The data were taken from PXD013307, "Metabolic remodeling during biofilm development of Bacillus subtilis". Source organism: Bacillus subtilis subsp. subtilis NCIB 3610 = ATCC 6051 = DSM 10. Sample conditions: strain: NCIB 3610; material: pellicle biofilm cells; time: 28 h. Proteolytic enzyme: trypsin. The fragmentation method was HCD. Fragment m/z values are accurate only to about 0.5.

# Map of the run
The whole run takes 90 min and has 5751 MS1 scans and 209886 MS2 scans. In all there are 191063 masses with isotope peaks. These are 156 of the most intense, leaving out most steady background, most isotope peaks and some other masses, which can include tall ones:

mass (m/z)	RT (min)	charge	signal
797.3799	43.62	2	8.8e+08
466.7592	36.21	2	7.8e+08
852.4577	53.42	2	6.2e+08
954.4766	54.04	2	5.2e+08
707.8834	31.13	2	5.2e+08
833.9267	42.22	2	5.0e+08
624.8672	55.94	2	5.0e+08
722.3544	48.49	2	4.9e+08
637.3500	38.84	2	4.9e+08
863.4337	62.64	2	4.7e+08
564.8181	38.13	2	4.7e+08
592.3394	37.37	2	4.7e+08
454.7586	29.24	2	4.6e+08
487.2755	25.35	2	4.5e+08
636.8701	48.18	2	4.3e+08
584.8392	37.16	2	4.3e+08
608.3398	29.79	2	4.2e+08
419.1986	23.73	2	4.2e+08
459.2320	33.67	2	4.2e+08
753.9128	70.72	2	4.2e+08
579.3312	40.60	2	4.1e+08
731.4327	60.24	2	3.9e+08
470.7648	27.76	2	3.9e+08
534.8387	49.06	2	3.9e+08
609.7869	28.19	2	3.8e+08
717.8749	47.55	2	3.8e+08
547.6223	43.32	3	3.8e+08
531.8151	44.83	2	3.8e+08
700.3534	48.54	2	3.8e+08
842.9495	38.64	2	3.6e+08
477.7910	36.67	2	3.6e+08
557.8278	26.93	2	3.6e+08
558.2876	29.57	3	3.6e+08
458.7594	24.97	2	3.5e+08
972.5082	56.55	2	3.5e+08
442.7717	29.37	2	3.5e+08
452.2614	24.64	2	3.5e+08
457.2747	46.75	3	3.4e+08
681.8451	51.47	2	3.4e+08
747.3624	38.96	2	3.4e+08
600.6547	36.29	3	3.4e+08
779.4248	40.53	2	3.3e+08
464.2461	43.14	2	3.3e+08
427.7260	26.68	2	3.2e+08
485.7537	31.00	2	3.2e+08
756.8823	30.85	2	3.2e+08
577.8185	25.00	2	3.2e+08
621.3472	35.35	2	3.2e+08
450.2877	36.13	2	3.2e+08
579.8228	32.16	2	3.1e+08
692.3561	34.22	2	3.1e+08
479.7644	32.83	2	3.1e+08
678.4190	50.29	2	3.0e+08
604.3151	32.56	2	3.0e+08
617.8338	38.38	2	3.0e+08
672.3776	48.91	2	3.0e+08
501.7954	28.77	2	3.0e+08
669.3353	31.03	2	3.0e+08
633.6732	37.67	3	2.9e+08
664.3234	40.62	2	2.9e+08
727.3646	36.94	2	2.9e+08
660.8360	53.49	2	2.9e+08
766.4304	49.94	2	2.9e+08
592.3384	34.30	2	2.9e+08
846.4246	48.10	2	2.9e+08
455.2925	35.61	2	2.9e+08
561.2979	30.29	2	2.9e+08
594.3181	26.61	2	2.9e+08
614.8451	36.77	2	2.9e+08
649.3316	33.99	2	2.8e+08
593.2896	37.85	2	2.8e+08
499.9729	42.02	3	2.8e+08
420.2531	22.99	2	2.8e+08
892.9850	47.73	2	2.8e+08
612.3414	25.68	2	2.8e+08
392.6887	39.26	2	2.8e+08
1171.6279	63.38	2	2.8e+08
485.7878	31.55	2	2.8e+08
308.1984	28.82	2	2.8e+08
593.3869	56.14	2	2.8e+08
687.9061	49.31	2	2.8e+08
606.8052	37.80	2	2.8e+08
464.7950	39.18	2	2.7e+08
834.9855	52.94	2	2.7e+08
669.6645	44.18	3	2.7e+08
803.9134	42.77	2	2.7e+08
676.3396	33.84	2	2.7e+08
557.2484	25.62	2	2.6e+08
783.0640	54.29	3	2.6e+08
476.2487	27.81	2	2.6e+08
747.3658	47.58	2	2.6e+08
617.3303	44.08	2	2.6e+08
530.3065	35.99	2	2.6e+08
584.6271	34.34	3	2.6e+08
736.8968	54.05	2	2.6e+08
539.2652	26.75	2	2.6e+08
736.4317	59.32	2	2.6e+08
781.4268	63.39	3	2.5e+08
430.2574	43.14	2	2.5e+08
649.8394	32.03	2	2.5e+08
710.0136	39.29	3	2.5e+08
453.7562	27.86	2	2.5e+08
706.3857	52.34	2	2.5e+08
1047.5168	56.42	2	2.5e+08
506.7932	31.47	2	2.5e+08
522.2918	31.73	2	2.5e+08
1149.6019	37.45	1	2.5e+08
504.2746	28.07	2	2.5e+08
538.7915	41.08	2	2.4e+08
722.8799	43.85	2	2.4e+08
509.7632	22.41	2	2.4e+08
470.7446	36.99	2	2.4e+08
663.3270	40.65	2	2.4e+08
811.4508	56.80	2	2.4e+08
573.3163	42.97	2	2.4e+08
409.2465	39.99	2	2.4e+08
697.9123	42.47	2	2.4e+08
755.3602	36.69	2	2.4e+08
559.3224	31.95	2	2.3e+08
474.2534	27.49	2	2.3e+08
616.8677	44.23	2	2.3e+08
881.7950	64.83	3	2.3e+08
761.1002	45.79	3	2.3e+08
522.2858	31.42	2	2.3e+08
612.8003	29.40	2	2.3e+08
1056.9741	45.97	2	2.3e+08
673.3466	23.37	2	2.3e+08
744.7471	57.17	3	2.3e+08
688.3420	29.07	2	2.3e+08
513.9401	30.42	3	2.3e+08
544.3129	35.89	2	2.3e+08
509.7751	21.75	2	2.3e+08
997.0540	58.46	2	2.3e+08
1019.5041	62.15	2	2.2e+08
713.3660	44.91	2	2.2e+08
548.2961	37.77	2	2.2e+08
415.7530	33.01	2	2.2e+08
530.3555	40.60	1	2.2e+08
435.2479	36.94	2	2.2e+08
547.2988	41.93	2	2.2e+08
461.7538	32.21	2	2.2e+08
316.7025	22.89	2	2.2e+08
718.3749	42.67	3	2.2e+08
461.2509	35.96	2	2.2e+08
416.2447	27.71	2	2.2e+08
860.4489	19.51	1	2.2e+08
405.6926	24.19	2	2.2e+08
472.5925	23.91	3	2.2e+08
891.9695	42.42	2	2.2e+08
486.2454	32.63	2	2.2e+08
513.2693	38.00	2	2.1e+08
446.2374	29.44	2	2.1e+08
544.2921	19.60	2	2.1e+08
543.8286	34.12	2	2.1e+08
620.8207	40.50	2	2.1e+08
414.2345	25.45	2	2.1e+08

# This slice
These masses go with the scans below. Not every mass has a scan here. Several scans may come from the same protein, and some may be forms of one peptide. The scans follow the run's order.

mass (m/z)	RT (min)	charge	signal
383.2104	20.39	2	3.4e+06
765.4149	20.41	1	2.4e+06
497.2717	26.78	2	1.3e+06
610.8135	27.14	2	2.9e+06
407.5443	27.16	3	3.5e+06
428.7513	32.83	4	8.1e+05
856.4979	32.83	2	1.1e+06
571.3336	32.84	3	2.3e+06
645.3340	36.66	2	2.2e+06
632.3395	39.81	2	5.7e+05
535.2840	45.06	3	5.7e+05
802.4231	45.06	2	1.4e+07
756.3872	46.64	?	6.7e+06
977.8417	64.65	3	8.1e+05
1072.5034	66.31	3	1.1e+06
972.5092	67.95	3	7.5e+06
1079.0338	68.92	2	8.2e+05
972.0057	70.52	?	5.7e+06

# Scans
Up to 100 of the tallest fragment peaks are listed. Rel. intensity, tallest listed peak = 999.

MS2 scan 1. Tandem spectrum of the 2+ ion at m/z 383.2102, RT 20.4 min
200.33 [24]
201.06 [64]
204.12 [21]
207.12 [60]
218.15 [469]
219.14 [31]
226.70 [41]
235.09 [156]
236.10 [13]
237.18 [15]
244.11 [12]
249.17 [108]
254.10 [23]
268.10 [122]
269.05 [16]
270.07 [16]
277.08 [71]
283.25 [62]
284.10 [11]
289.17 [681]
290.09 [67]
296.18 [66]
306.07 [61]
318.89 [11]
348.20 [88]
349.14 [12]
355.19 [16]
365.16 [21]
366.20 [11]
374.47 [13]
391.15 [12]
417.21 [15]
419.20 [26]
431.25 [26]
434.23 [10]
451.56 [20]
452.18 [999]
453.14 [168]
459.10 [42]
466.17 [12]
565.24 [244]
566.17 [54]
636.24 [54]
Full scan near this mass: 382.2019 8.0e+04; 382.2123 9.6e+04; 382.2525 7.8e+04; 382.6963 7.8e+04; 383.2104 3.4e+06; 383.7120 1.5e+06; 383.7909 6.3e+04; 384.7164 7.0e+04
Best match: EAIYAAK, confident
Protein: Pyridoxine kinase (pdxK, P39610)
Fragment ions: 218.15 y(2); 226.70 y(4)++; 283.25 y(5)++; 289.17 y(3); 296.18 b(3)-H2O; 452.18 y(4); 453.14 y(4) iso1; 459.10 b(4)-H2O; 565.24 y(5); 566.17 y(5) iso1; 636.24 y(6)

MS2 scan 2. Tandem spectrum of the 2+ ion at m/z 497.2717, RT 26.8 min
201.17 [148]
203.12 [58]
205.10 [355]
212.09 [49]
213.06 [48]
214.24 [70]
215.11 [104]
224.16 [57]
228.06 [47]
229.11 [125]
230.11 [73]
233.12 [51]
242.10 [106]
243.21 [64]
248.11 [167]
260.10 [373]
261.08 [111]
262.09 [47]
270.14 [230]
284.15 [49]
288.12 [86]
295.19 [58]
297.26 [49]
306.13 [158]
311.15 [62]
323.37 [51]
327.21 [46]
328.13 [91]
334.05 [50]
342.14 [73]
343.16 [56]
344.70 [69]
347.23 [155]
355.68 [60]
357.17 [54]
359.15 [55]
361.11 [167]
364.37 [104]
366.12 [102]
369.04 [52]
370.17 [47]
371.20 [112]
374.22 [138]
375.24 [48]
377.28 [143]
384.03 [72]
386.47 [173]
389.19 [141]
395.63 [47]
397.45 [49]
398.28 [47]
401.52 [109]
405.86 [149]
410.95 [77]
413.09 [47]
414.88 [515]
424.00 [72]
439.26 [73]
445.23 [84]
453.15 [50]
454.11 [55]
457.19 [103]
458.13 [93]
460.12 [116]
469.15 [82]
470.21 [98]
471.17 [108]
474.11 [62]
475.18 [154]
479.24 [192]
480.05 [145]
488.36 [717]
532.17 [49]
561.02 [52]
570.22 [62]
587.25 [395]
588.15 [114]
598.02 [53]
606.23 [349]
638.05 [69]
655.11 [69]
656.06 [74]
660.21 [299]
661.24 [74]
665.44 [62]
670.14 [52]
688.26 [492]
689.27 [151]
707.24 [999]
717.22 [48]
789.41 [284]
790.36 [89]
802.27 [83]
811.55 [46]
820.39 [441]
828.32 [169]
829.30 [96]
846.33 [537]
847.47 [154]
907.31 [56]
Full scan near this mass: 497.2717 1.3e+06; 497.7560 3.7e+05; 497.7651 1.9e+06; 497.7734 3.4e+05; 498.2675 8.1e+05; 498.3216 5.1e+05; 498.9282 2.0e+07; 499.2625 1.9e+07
Best match: FGTTVNNLK, confident
Protein: Cell wall-binding protein YocH (yocH, O34669)
Fragment ions: 205.10 b(2); 242.10 y(2)-H2O; 260.10 y(2); 288.12 b(3)-H2O; 306.13 b(3); 357.17 y(3)-NH3; 374.22 y(3); 375.24 y(3) iso1; 389.19 b(4)-H2O; 587.25 y(5); 588.15 y(5) iso1; 688.26 y(6); 689.27 y(6) iso1; 717.22 b(7)-NH3; 789.41 y(7); 790.36 y(7) iso1; 846.33 y(8)

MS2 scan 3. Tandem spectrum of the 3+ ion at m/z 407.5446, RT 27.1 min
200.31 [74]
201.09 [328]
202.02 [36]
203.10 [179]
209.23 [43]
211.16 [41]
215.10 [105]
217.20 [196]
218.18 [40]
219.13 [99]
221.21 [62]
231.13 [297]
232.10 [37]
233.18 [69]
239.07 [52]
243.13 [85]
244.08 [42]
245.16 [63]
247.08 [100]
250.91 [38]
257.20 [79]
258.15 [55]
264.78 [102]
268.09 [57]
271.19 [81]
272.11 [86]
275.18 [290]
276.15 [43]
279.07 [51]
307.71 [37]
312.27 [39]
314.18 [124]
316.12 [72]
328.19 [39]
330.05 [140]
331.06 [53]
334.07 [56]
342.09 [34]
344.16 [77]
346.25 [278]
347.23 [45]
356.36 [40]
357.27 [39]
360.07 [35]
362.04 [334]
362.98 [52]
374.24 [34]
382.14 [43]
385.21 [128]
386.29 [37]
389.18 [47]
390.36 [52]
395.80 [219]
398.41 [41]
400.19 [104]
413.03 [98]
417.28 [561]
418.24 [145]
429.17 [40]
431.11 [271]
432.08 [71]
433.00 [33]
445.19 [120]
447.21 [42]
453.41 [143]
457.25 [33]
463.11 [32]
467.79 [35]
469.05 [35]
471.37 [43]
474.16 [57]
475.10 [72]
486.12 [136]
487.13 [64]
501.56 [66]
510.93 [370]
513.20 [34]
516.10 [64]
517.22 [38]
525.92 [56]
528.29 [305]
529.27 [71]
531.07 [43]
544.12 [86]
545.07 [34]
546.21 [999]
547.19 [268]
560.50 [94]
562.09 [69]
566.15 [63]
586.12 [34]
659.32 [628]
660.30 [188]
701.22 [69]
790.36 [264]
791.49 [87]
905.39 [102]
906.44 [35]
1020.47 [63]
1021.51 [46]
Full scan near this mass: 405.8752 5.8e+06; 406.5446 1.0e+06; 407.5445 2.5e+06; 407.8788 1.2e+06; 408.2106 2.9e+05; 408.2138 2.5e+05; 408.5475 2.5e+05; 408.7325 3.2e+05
Best match: TVDDMIEAAKK, confident
Protein: Pyridoxine kinase (pdxK, P39610)
Fragment ions: 201.09 b(2); 257.20 y(2)-H2O; 275.18 y(2); 316.12 b(3); 328.19 y(3)-H2O; 346.25 y(3); 395.80 y(7)++; 400.19 y(4)-NH3; 413.03 b(4)-H2O; 417.28 y(4); 418.24 y(4) iso1; 431.11 b(4); 432.08 b(4) iso1; 453.41 y(8)++; 510.93 y(9)++; 544.12 b(5)-H2O; 545.07 b(5)-H2O iso1; 546.21 y(5); 547.19 y(5) iso1; 560.50 y(10)++; 562.09 b(5); 659.32 y(6); 660.30 y(6) iso1; 790.36 y(7); 791.49 y(7) iso1; 905.39 y(8); 906.44 y(8) iso1; 1020.47 y(9); 1021.51 y(9) iso1

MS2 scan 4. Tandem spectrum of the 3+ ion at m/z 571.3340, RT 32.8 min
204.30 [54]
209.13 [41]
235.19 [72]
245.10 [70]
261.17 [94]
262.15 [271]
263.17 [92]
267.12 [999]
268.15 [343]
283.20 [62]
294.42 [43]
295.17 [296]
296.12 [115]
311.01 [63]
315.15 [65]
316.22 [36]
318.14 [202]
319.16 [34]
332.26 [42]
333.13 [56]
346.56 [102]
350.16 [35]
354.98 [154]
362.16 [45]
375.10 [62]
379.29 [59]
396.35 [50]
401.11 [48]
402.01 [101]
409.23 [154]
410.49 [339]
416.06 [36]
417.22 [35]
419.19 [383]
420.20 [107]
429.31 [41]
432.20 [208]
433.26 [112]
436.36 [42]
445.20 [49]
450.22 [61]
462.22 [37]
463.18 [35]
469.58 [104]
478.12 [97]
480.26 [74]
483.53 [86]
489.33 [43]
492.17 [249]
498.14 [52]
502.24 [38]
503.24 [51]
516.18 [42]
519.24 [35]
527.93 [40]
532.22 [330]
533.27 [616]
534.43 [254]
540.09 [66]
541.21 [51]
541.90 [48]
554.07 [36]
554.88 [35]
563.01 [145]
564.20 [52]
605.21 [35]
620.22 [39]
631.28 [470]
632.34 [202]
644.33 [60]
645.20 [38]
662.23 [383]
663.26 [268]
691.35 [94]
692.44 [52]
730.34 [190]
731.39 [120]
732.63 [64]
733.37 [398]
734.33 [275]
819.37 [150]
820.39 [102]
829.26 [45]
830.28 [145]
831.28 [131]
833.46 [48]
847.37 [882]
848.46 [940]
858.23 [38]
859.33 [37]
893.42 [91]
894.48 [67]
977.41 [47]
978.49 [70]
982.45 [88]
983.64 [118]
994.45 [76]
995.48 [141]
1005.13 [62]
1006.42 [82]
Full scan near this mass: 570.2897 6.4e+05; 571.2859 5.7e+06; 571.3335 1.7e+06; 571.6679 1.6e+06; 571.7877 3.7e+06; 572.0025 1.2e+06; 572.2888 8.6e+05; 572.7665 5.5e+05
Best match: KIHALGAQYVVITGGGK, confident
Protein: Pyridoxine kinase (pdxK, P39610)
Fragment ions: 261.17 y(3); 267.12 y(6)++; 318.14 y(4); 362.16 b(3)-NH3; 379.29 b(3); 410.49 b(8)++; 419.19 y(5); 420.20 y(5) iso1; 432.20 b(4)-H2O; 450.22 b(4); 492.17 b(9)++; 532.22 y(6); 620.22 b(6); 631.28 y(7); 632.34 y(7) iso1; 691.35 b(7); 692.44 b(7) iso1; 730.34 y(8); 819.37 b(8); 820.39 b(8) iso1; 893.42 y(9); 894.48 y(9) iso1; 982.45 b(9)

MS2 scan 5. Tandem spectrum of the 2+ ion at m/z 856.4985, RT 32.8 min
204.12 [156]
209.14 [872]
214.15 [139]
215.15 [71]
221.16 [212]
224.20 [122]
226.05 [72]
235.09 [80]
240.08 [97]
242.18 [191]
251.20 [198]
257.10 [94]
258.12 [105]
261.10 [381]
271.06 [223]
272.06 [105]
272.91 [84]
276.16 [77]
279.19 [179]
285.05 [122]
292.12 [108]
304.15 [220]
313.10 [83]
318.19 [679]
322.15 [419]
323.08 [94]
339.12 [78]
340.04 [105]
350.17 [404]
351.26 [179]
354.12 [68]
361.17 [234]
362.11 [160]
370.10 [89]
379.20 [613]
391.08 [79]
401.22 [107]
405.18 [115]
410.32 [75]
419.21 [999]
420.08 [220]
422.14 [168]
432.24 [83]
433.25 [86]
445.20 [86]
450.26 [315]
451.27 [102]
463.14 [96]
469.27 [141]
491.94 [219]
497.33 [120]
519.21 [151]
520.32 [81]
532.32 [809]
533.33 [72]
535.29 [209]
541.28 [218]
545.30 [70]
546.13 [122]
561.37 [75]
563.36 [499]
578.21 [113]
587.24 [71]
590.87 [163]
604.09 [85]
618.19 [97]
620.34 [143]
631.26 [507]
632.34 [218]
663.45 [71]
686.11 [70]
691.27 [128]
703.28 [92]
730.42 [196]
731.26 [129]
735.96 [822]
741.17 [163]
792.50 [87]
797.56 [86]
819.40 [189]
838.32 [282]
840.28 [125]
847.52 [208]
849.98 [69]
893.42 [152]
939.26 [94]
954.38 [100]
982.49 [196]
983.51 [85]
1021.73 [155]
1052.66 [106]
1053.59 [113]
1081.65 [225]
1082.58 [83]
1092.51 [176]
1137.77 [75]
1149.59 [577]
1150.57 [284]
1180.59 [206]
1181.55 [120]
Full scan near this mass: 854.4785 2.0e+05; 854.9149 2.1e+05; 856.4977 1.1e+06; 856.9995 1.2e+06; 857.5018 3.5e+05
Same neutral mass as scan 4, at another charge and at about the same time. Shared peaks include scan 4's b(9), y(3), y(4), y(5), y(6), y(7), y(8) and y(9).
Best match: KIHALGAQYVVITGGGK, confident
Protein: Pyridoxine kinase (pdxK, P39610)
Fragment ions: 204.12 y(2); 214.15 a(2); 224.20 b(2)-H2O; 242.18 b(2); 261.10 y(3); 318.19 y(4); 361.17 b(3)-H2O; 379.20 b(3); 410.32 b(8)++; 419.21 y(5); 420.08 y(5) iso1; 432.24 b(4)-H2O; 433.25 b(4)-NH3; 450.26 b(4); 451.27 b(4) iso1; 532.32 y(6); 533.33 y(6) iso1; 535.29 a(5); 545.30 b(5)-H2O; 563.36 b(5); 620.34 b(6); 631.26 y(7); 632.34 y(7) iso1; 663.45 a(7); 691.27 b(7); 730.42 y(8); 735.96 y(15)++; 792.50 y(16)++; 819.40 b(8); 847.52 parent-H2O++; 893.42 y(9); 982.49 b(9); 983.51 b(9) iso1; 1081.65 b(10); 1082.58 b(10) iso1; 1092.51 y(11); 1149.59 y(12); 1150.57 y(12) iso1; 1180.59 b(11); 1181.55 b(11) iso1

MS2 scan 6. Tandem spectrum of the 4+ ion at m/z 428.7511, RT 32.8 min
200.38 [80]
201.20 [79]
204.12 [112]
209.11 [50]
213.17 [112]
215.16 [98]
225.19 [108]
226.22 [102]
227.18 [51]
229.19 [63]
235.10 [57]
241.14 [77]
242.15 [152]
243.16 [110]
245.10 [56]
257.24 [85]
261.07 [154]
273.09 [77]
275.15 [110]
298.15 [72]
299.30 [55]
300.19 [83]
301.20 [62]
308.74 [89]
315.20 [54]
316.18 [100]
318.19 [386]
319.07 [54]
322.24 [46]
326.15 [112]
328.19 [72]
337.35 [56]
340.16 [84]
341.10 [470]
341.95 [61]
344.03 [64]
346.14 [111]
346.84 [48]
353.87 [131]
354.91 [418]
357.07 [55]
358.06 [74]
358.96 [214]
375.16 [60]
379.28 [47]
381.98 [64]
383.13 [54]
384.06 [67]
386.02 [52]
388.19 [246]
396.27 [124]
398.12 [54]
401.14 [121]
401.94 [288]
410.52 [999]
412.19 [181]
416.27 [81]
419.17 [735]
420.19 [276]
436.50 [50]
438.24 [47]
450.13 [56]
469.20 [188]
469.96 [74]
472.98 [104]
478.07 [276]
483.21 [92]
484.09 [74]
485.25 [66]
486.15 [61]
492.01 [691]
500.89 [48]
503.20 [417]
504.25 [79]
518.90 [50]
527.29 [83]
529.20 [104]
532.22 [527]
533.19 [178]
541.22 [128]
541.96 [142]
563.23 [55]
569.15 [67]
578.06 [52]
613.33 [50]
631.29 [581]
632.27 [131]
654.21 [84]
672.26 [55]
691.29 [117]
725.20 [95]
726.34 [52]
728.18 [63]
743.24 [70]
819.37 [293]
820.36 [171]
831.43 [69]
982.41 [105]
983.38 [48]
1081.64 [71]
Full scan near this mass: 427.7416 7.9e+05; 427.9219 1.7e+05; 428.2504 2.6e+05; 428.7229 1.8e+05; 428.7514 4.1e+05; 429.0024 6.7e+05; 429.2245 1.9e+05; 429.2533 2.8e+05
The same neutral mass as scan 4, in a different charge state and at about the same time. Recurring here: scan 4's b(8)++, b(9), b(9)++, y(3), y(4), y(5), y(6) and y(7).
Best match: KIHALGAQYVVITGGGK, confident
Protein: Pyridoxine kinase (pdxK, P39610)
Fragment ions: 204.12 y(2); 242.15 b(2); 261.07 y(3); 316.18 y(7)++; 318.19 y(4); 346.14 b(7)++; 379.28 b(3); 401.14 y(5)-H2O or b(8)-H2O++; 410.52 b(8)++; 419.17 y(5); 420.19 y(5) iso1; 450.13 b(4); 492.01 b(9)++; 532.22 y(6); 533.19 y(6) iso1; 541.22 b(10)++; 563.23 b(5); 613.33 y(7)-H2O; 631.29 y(7); 632.27 y(7) iso1; 691.29 b(7); 819.37 b(8); 820.36 b(8) iso1; 982.41 b(9); 983.38 b(9) iso1; 1081.64 b(10)

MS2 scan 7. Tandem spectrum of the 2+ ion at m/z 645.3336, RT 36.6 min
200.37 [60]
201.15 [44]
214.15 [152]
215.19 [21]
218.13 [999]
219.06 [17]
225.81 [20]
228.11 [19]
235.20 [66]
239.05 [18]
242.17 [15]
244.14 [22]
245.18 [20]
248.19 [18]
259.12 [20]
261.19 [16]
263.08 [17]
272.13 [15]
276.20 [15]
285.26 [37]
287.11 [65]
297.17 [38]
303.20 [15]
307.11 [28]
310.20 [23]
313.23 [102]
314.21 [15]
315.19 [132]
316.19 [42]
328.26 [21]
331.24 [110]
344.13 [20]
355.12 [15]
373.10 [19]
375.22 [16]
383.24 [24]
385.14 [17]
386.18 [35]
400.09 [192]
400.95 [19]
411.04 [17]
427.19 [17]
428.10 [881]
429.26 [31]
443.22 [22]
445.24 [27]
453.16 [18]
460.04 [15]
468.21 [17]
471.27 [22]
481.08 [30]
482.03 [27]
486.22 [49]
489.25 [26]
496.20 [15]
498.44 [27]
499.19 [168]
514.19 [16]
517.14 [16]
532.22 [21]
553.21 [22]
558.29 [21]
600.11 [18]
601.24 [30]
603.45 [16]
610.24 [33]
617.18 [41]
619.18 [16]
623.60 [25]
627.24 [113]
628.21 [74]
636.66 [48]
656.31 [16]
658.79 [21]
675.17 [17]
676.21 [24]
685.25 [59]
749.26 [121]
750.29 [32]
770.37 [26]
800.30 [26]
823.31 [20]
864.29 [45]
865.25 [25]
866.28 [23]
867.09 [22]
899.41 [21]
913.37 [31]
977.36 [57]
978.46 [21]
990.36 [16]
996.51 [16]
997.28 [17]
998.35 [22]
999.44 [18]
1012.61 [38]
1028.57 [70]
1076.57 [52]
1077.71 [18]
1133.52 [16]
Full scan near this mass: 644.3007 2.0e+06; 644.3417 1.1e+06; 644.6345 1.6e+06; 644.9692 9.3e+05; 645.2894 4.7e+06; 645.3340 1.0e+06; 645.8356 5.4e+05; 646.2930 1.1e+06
Best match: NVVIDPVM[+15.9949]VC[+57.0215]K, fairly confident
Protein: Pyridoxine kinase (pdxK, P39610)
Fragment ions: 214.15 b(2); 285.26 a(3); 307.11 y(2); 313.23 b(3); 553.21 y(4); 749.26 y(6); 750.29 y(6) iso1; 864.29 y(7); 865.25 y(7) iso1; 977.36 y(8); 978.46 y(8) iso1; 1076.57 y(9); 1077.71 y(9) iso1

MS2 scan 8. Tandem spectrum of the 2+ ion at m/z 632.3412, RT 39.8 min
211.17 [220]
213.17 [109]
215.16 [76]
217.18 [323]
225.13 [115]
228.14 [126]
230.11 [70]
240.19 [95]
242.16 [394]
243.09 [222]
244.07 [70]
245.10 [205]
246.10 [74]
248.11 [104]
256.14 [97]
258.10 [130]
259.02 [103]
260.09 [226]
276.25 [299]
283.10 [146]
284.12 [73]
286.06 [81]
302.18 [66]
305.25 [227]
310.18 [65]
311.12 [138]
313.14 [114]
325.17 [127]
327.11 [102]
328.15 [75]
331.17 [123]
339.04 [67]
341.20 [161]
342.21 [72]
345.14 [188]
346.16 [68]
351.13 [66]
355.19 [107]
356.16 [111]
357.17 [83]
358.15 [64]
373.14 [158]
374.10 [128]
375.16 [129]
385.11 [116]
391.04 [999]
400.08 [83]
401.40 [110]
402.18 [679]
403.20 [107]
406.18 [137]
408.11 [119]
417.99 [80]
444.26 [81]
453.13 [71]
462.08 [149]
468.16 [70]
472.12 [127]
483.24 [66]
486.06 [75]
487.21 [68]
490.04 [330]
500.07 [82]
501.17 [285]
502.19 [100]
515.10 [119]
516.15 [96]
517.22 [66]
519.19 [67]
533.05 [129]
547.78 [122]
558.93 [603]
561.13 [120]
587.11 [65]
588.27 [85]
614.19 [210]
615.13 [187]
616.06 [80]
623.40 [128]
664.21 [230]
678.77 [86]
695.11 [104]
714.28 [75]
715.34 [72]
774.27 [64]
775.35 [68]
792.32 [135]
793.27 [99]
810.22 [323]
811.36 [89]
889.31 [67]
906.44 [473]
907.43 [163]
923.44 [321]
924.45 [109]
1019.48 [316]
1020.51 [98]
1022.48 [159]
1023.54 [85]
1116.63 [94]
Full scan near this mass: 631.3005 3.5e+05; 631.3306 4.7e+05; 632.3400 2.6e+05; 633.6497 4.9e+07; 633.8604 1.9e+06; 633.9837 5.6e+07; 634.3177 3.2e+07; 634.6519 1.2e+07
Best match: FPLNQYVGPTK, confident
Protein: Pyridoxine kinase (pdxK, P39610)
Fragment ions: 217.18 a(2); 230.11 y(2)-H2O; 245.10 b(2); 248.11 y(2); 327.11 y(3)-H2O; 345.14 y(3); 358.15 b(3); 385.11 y(4)-NH3; 402.18 y(4); 403.20 y(4) iso1; 444.26 a(4); 472.12 b(4); 483.24 y(5)-H2O; 501.17 y(5); 502.19 y(5) iso1; 558.93 y(10)++; 623.40 parent-H2O++; 664.21 y(6); 774.27 y(7)-H2O; 775.35 y(7)-NH3; 792.32 y(7); 889.31 y(8)-NH3; 906.44 y(8); 907.43 y(8) iso1; 1019.48 y(9); 1020.51 y(9) iso1; 1116.63 y(10)

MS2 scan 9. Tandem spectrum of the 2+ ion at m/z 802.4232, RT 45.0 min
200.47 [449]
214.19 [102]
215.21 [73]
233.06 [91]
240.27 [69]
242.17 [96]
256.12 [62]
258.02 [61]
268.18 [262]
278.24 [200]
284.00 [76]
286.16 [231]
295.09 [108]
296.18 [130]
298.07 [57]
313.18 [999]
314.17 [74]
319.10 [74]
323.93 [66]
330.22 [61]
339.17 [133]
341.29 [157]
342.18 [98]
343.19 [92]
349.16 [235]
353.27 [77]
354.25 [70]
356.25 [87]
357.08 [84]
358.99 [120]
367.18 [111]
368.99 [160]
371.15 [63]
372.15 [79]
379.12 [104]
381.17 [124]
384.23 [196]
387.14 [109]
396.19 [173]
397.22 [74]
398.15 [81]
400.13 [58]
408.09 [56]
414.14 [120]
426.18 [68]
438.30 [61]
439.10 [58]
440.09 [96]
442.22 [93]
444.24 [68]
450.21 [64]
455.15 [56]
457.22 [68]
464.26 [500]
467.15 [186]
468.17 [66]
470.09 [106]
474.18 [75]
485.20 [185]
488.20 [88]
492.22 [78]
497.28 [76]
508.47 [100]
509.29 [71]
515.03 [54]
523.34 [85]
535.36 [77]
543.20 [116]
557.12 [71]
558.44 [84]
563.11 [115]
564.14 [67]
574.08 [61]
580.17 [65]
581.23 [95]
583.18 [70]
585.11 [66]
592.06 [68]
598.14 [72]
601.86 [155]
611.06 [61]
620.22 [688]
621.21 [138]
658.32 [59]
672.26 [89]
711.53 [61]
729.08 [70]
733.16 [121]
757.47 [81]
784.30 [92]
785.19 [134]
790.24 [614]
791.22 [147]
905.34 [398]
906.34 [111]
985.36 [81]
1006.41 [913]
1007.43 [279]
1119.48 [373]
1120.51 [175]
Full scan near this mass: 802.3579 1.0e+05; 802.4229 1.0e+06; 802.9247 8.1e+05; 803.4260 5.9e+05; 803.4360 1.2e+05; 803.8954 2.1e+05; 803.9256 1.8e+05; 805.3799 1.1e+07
Best match: AQLATITDGIGVDAMK, confident
Protein: Pyridoxine kinase (pdxK, P39610)
Fragment ions: 278.24 y(2); 295.09 b(3)-H2O; 296.18 b(3)-NH3; 313.18 b(3); 349.16 y(3); 356.25 a(4); 367.18 b(4)-NH3; 384.23 b(4); 457.22 a(5); 464.26 y(4); 467.15 b(5)-H2O; 485.20 b(5); 563.11 y(5); 581.23 b(6)-NH3; 620.22 y(6); 621.21 y(6) iso1; 790.24 y(8); 791.22 y(8) iso1; 905.34 y(9); 906.34 y(9) iso1; 1006.41 y(10); 1007.43 y(10) iso1; 1119.48 y(11); 1120.51 y(11) iso1

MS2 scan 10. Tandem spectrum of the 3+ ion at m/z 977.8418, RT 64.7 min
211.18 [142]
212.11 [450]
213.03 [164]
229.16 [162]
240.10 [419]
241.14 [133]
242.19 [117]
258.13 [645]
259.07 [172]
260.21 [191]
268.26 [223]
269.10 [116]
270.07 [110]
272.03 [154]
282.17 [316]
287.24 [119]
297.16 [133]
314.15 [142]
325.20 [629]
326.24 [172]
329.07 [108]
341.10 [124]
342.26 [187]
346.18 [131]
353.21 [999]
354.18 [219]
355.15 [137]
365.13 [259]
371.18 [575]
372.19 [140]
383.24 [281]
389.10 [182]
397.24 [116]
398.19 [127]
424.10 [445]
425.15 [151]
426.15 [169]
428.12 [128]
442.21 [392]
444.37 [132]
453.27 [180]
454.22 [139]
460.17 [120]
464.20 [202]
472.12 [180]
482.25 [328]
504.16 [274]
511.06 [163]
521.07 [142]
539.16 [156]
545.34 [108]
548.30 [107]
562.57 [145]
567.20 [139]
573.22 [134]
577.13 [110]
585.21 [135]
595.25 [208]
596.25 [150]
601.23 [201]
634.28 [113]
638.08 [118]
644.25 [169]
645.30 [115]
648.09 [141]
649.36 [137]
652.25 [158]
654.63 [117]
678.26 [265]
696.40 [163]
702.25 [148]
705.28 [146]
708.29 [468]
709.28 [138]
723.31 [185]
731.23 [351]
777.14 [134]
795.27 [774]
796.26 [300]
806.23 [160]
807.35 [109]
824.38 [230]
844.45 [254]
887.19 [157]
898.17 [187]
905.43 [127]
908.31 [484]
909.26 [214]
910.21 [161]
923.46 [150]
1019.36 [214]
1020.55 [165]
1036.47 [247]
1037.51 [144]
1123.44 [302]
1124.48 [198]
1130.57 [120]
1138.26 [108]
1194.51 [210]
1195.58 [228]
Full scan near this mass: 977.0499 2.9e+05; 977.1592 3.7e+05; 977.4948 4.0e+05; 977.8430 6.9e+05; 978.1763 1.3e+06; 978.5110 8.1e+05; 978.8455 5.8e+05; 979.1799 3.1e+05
Best match: EQLAPLATVITPNLFEASQLSGM[+15.9949]DELK, confident
Protein: Pyridoxine kinase (pdxK, P39610)
Fragment ions: 240.10 b(2)-H2O; 258.13 b(2); 260.21 y(2); 371.18 b(3); 389.10 y(3); 424.10 b(4)-H2O; 442.21 b(4); 504.16 y(4); 539.16 b(5); 634.28 b(6)-H2O or y(5)-NH3; 652.25 b(6); 705.28 b(7)-H2O; 708.29 y(6); 709.28 y(6) iso1; 723.31 b(7); 731.23 b(14)++; 795.27 y(7); 796.26 y(7) iso1; 824.38 b(8); 905.43 b(9)-H2O or b(17)++; 908.31 y(8); 909.26 y(8) iso1; 923.46 b(9); 1019.36 y(9)-NH3; 1020.55 y(9)-NH3 iso1; 1036.47 y(9); 1037.51 y(9) iso1; 1123.44 y(10); 1124.48 y(10) iso1; 1194.51 y(11)

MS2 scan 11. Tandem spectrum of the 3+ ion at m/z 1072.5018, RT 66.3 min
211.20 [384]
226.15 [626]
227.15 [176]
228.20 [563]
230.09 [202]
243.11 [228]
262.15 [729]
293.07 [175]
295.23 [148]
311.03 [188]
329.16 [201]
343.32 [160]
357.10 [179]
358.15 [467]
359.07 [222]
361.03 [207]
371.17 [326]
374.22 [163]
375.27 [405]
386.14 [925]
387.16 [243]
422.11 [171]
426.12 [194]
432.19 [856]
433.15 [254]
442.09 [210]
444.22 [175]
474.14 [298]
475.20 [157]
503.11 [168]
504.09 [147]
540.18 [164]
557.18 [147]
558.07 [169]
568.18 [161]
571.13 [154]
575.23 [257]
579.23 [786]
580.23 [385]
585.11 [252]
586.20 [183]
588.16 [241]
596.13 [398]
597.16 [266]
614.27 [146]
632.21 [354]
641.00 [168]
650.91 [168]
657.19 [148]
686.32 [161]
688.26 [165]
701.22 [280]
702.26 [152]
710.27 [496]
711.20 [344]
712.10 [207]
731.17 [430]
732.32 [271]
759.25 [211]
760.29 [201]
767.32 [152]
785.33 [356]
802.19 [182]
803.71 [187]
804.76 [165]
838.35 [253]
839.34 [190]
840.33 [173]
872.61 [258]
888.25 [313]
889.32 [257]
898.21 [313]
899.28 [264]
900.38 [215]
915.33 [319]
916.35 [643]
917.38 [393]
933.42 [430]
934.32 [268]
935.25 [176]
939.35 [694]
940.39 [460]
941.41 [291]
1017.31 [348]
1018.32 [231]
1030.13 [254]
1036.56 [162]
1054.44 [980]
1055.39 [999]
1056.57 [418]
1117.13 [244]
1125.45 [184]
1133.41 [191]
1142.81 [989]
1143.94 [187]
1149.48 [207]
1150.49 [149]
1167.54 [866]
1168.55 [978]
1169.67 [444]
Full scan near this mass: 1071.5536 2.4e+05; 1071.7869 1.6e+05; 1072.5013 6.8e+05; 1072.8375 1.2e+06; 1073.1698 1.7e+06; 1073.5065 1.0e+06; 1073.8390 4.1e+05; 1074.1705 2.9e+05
Best match: VQMDNLTMPQC[+57.0215]PLYEEVLDTQMFGLSR, confident
Protein: UPF0358 protein YlaN (ylaN, O07638)
Fragment ions: 228.20 b(2); 262.15 y(2); 375.27 y(3); 432.19 y(4); 433.15 y(4) iso1; 474.14 b(4); 571.13 b(5)-NH3; 579.23 y(5); 580.23 y(5) iso1; 588.16 b(5); 701.22 b(6); 702.26 b(6) iso1; 710.27 y(6); 785.33 b(7)-NH3; 838.35 y(7); 915.33 b(8)-H2O; 916.35 b(8)-NH3; 917.38 b(8)-NH3 iso1; 933.42 b(8); 934.32 b(8) iso1; 939.35 y(8); 940.39 y(8) iso1; 1054.44 y(9); 1149.48 y(10)-H2O; 1167.54 y(10)

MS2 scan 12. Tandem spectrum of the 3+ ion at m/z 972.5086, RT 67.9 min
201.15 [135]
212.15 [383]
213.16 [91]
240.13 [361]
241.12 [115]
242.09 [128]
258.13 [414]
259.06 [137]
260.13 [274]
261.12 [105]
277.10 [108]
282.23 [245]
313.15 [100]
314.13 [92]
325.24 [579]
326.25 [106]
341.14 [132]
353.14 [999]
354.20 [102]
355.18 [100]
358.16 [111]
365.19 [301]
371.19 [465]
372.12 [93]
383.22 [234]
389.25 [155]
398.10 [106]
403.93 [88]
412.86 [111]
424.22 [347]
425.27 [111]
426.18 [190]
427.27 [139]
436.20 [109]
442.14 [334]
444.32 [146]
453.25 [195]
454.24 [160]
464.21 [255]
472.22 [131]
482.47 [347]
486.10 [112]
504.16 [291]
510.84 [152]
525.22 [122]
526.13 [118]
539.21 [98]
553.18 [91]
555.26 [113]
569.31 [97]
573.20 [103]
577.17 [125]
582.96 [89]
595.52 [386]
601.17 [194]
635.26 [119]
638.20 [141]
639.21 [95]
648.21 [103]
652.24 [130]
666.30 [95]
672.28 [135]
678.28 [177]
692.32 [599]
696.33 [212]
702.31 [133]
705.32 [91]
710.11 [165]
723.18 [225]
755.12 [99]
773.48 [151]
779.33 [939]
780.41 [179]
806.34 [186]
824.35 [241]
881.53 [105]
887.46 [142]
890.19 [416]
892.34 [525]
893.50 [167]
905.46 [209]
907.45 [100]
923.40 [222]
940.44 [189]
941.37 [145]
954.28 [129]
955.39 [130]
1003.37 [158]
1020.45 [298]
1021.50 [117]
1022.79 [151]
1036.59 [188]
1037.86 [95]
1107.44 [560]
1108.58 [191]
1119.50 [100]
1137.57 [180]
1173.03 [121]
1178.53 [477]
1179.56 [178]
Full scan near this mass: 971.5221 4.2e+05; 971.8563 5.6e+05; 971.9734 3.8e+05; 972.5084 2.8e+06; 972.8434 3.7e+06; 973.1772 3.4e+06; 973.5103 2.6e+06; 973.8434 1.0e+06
Against scan 10, the neutral mass is about 16.00 Da lighter. Shared peaks include scan 10's b(4), b(5), b(6), b(8), b(9), y(2), y(3) and y(4). Moved by the same mass: that scan's y(6) to 692.32, y(7) to 779.33, y(8) to 892.34, y(9) to 1020.45, y(10) to 1107.44.
Best match: EQLAPLATVITPNLFEASQLSGMDELK, confident
Protein: Pyridoxine kinase (pdxK, P39610)
Fragment ions: 242.09 y(2)-H2O; 258.13 b(2); 260.13 y(2); 353.14 b(3)-H2O; 354.20 b(3)-H2O iso1; 371.19 b(3); 389.25 y(3); 442.14 b(4); 504.16 y(4); 539.21 b(5); 635.26 y(5); 652.24 b(6); 692.32 y(6); 705.32 b(7)-H2O; 779.33 y(7); 780.41 y(7) iso1; 806.34 b(8)-H2O; 824.35 b(8); 890.19 y(16)++; 892.34 y(8); 893.50 y(8) iso1; 905.46 b(9)-H2O or b(17)++; 923.40 b(9); 940.44 y(17)++; 1020.45 y(9); 1021.50 y(9) iso1; 1036.59 b(10); 1107.44 y(10); 1108.58 y(10) iso1; 1137.57 b(11); 1178.53 y(11); 1179.56 y(11) iso1

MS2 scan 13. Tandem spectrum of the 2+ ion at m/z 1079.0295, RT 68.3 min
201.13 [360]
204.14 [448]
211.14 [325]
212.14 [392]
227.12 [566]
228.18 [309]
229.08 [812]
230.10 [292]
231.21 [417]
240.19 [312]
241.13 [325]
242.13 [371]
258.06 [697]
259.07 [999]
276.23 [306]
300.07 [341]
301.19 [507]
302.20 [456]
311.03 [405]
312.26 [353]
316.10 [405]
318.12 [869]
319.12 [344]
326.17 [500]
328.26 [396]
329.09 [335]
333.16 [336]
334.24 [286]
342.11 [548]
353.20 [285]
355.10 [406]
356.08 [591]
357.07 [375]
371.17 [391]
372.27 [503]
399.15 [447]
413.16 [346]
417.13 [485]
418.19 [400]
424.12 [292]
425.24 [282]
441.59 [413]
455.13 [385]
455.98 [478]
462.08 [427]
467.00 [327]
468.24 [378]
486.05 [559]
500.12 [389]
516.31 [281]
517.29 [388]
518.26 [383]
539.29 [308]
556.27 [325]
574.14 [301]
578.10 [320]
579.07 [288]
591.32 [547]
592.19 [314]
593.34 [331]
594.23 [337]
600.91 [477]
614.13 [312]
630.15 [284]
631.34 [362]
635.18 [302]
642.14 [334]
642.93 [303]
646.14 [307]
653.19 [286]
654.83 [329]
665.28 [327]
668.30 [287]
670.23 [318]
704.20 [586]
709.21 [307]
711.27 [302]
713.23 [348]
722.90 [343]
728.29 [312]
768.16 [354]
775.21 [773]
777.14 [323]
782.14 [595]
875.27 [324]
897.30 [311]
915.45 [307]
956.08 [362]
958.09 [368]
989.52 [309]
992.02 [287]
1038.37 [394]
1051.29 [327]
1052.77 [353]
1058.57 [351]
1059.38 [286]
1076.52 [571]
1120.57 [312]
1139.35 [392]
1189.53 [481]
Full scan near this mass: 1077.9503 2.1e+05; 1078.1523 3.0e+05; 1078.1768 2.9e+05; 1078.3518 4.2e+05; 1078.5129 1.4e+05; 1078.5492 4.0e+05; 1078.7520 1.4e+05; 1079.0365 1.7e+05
Best match: not identified

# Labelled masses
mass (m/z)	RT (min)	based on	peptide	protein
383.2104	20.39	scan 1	EAIYAAK	pdxK
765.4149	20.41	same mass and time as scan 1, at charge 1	EAIYAAK	pdxK
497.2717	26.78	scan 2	FGTTVNNLK	yocH
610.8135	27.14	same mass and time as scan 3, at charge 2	TVDDMIEAAKK	pdxK
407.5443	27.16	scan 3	TVDDMIEAAKK	pdxK
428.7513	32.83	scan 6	KIHALGAQYVVITGGGK	pdxK
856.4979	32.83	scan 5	KIHALGAQYVVITGGGK	pdxK
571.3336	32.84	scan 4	KIHALGAQYVVITGGGK	pdxK
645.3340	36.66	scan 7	NVVIDPVM[+15.9949]VC[+57.0215]K	pdxK
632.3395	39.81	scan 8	FPLNQYVGPTK	pdxK
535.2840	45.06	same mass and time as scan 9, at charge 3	AQLATITDGIGVDAMK	pdxK
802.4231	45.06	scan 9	AQLATITDGIGVDAMK	pdxK
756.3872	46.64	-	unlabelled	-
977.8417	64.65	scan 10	EQLAPLATVITPNLFEASQLSGM[+15.9949]DELK	pdxK
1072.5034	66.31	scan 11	VQMDNLTMPQC[+57.0215]PLYEEVLDTQMFGLSR	ylaN
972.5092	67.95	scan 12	EQLAPLATVITPNLFEASQLSGMDELK	pdxK
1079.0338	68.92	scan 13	unlabelled	-
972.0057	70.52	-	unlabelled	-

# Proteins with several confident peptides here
- Scans 1, 3, 4, 5, 6, 7, 8, 9, 10 and 12: 7 peptides of Pyridoxine kinase (pdxK, P39610). These scans cover residues 64-79, 103-113, 129-182, 234-240 and 251-261 of its 271 residues.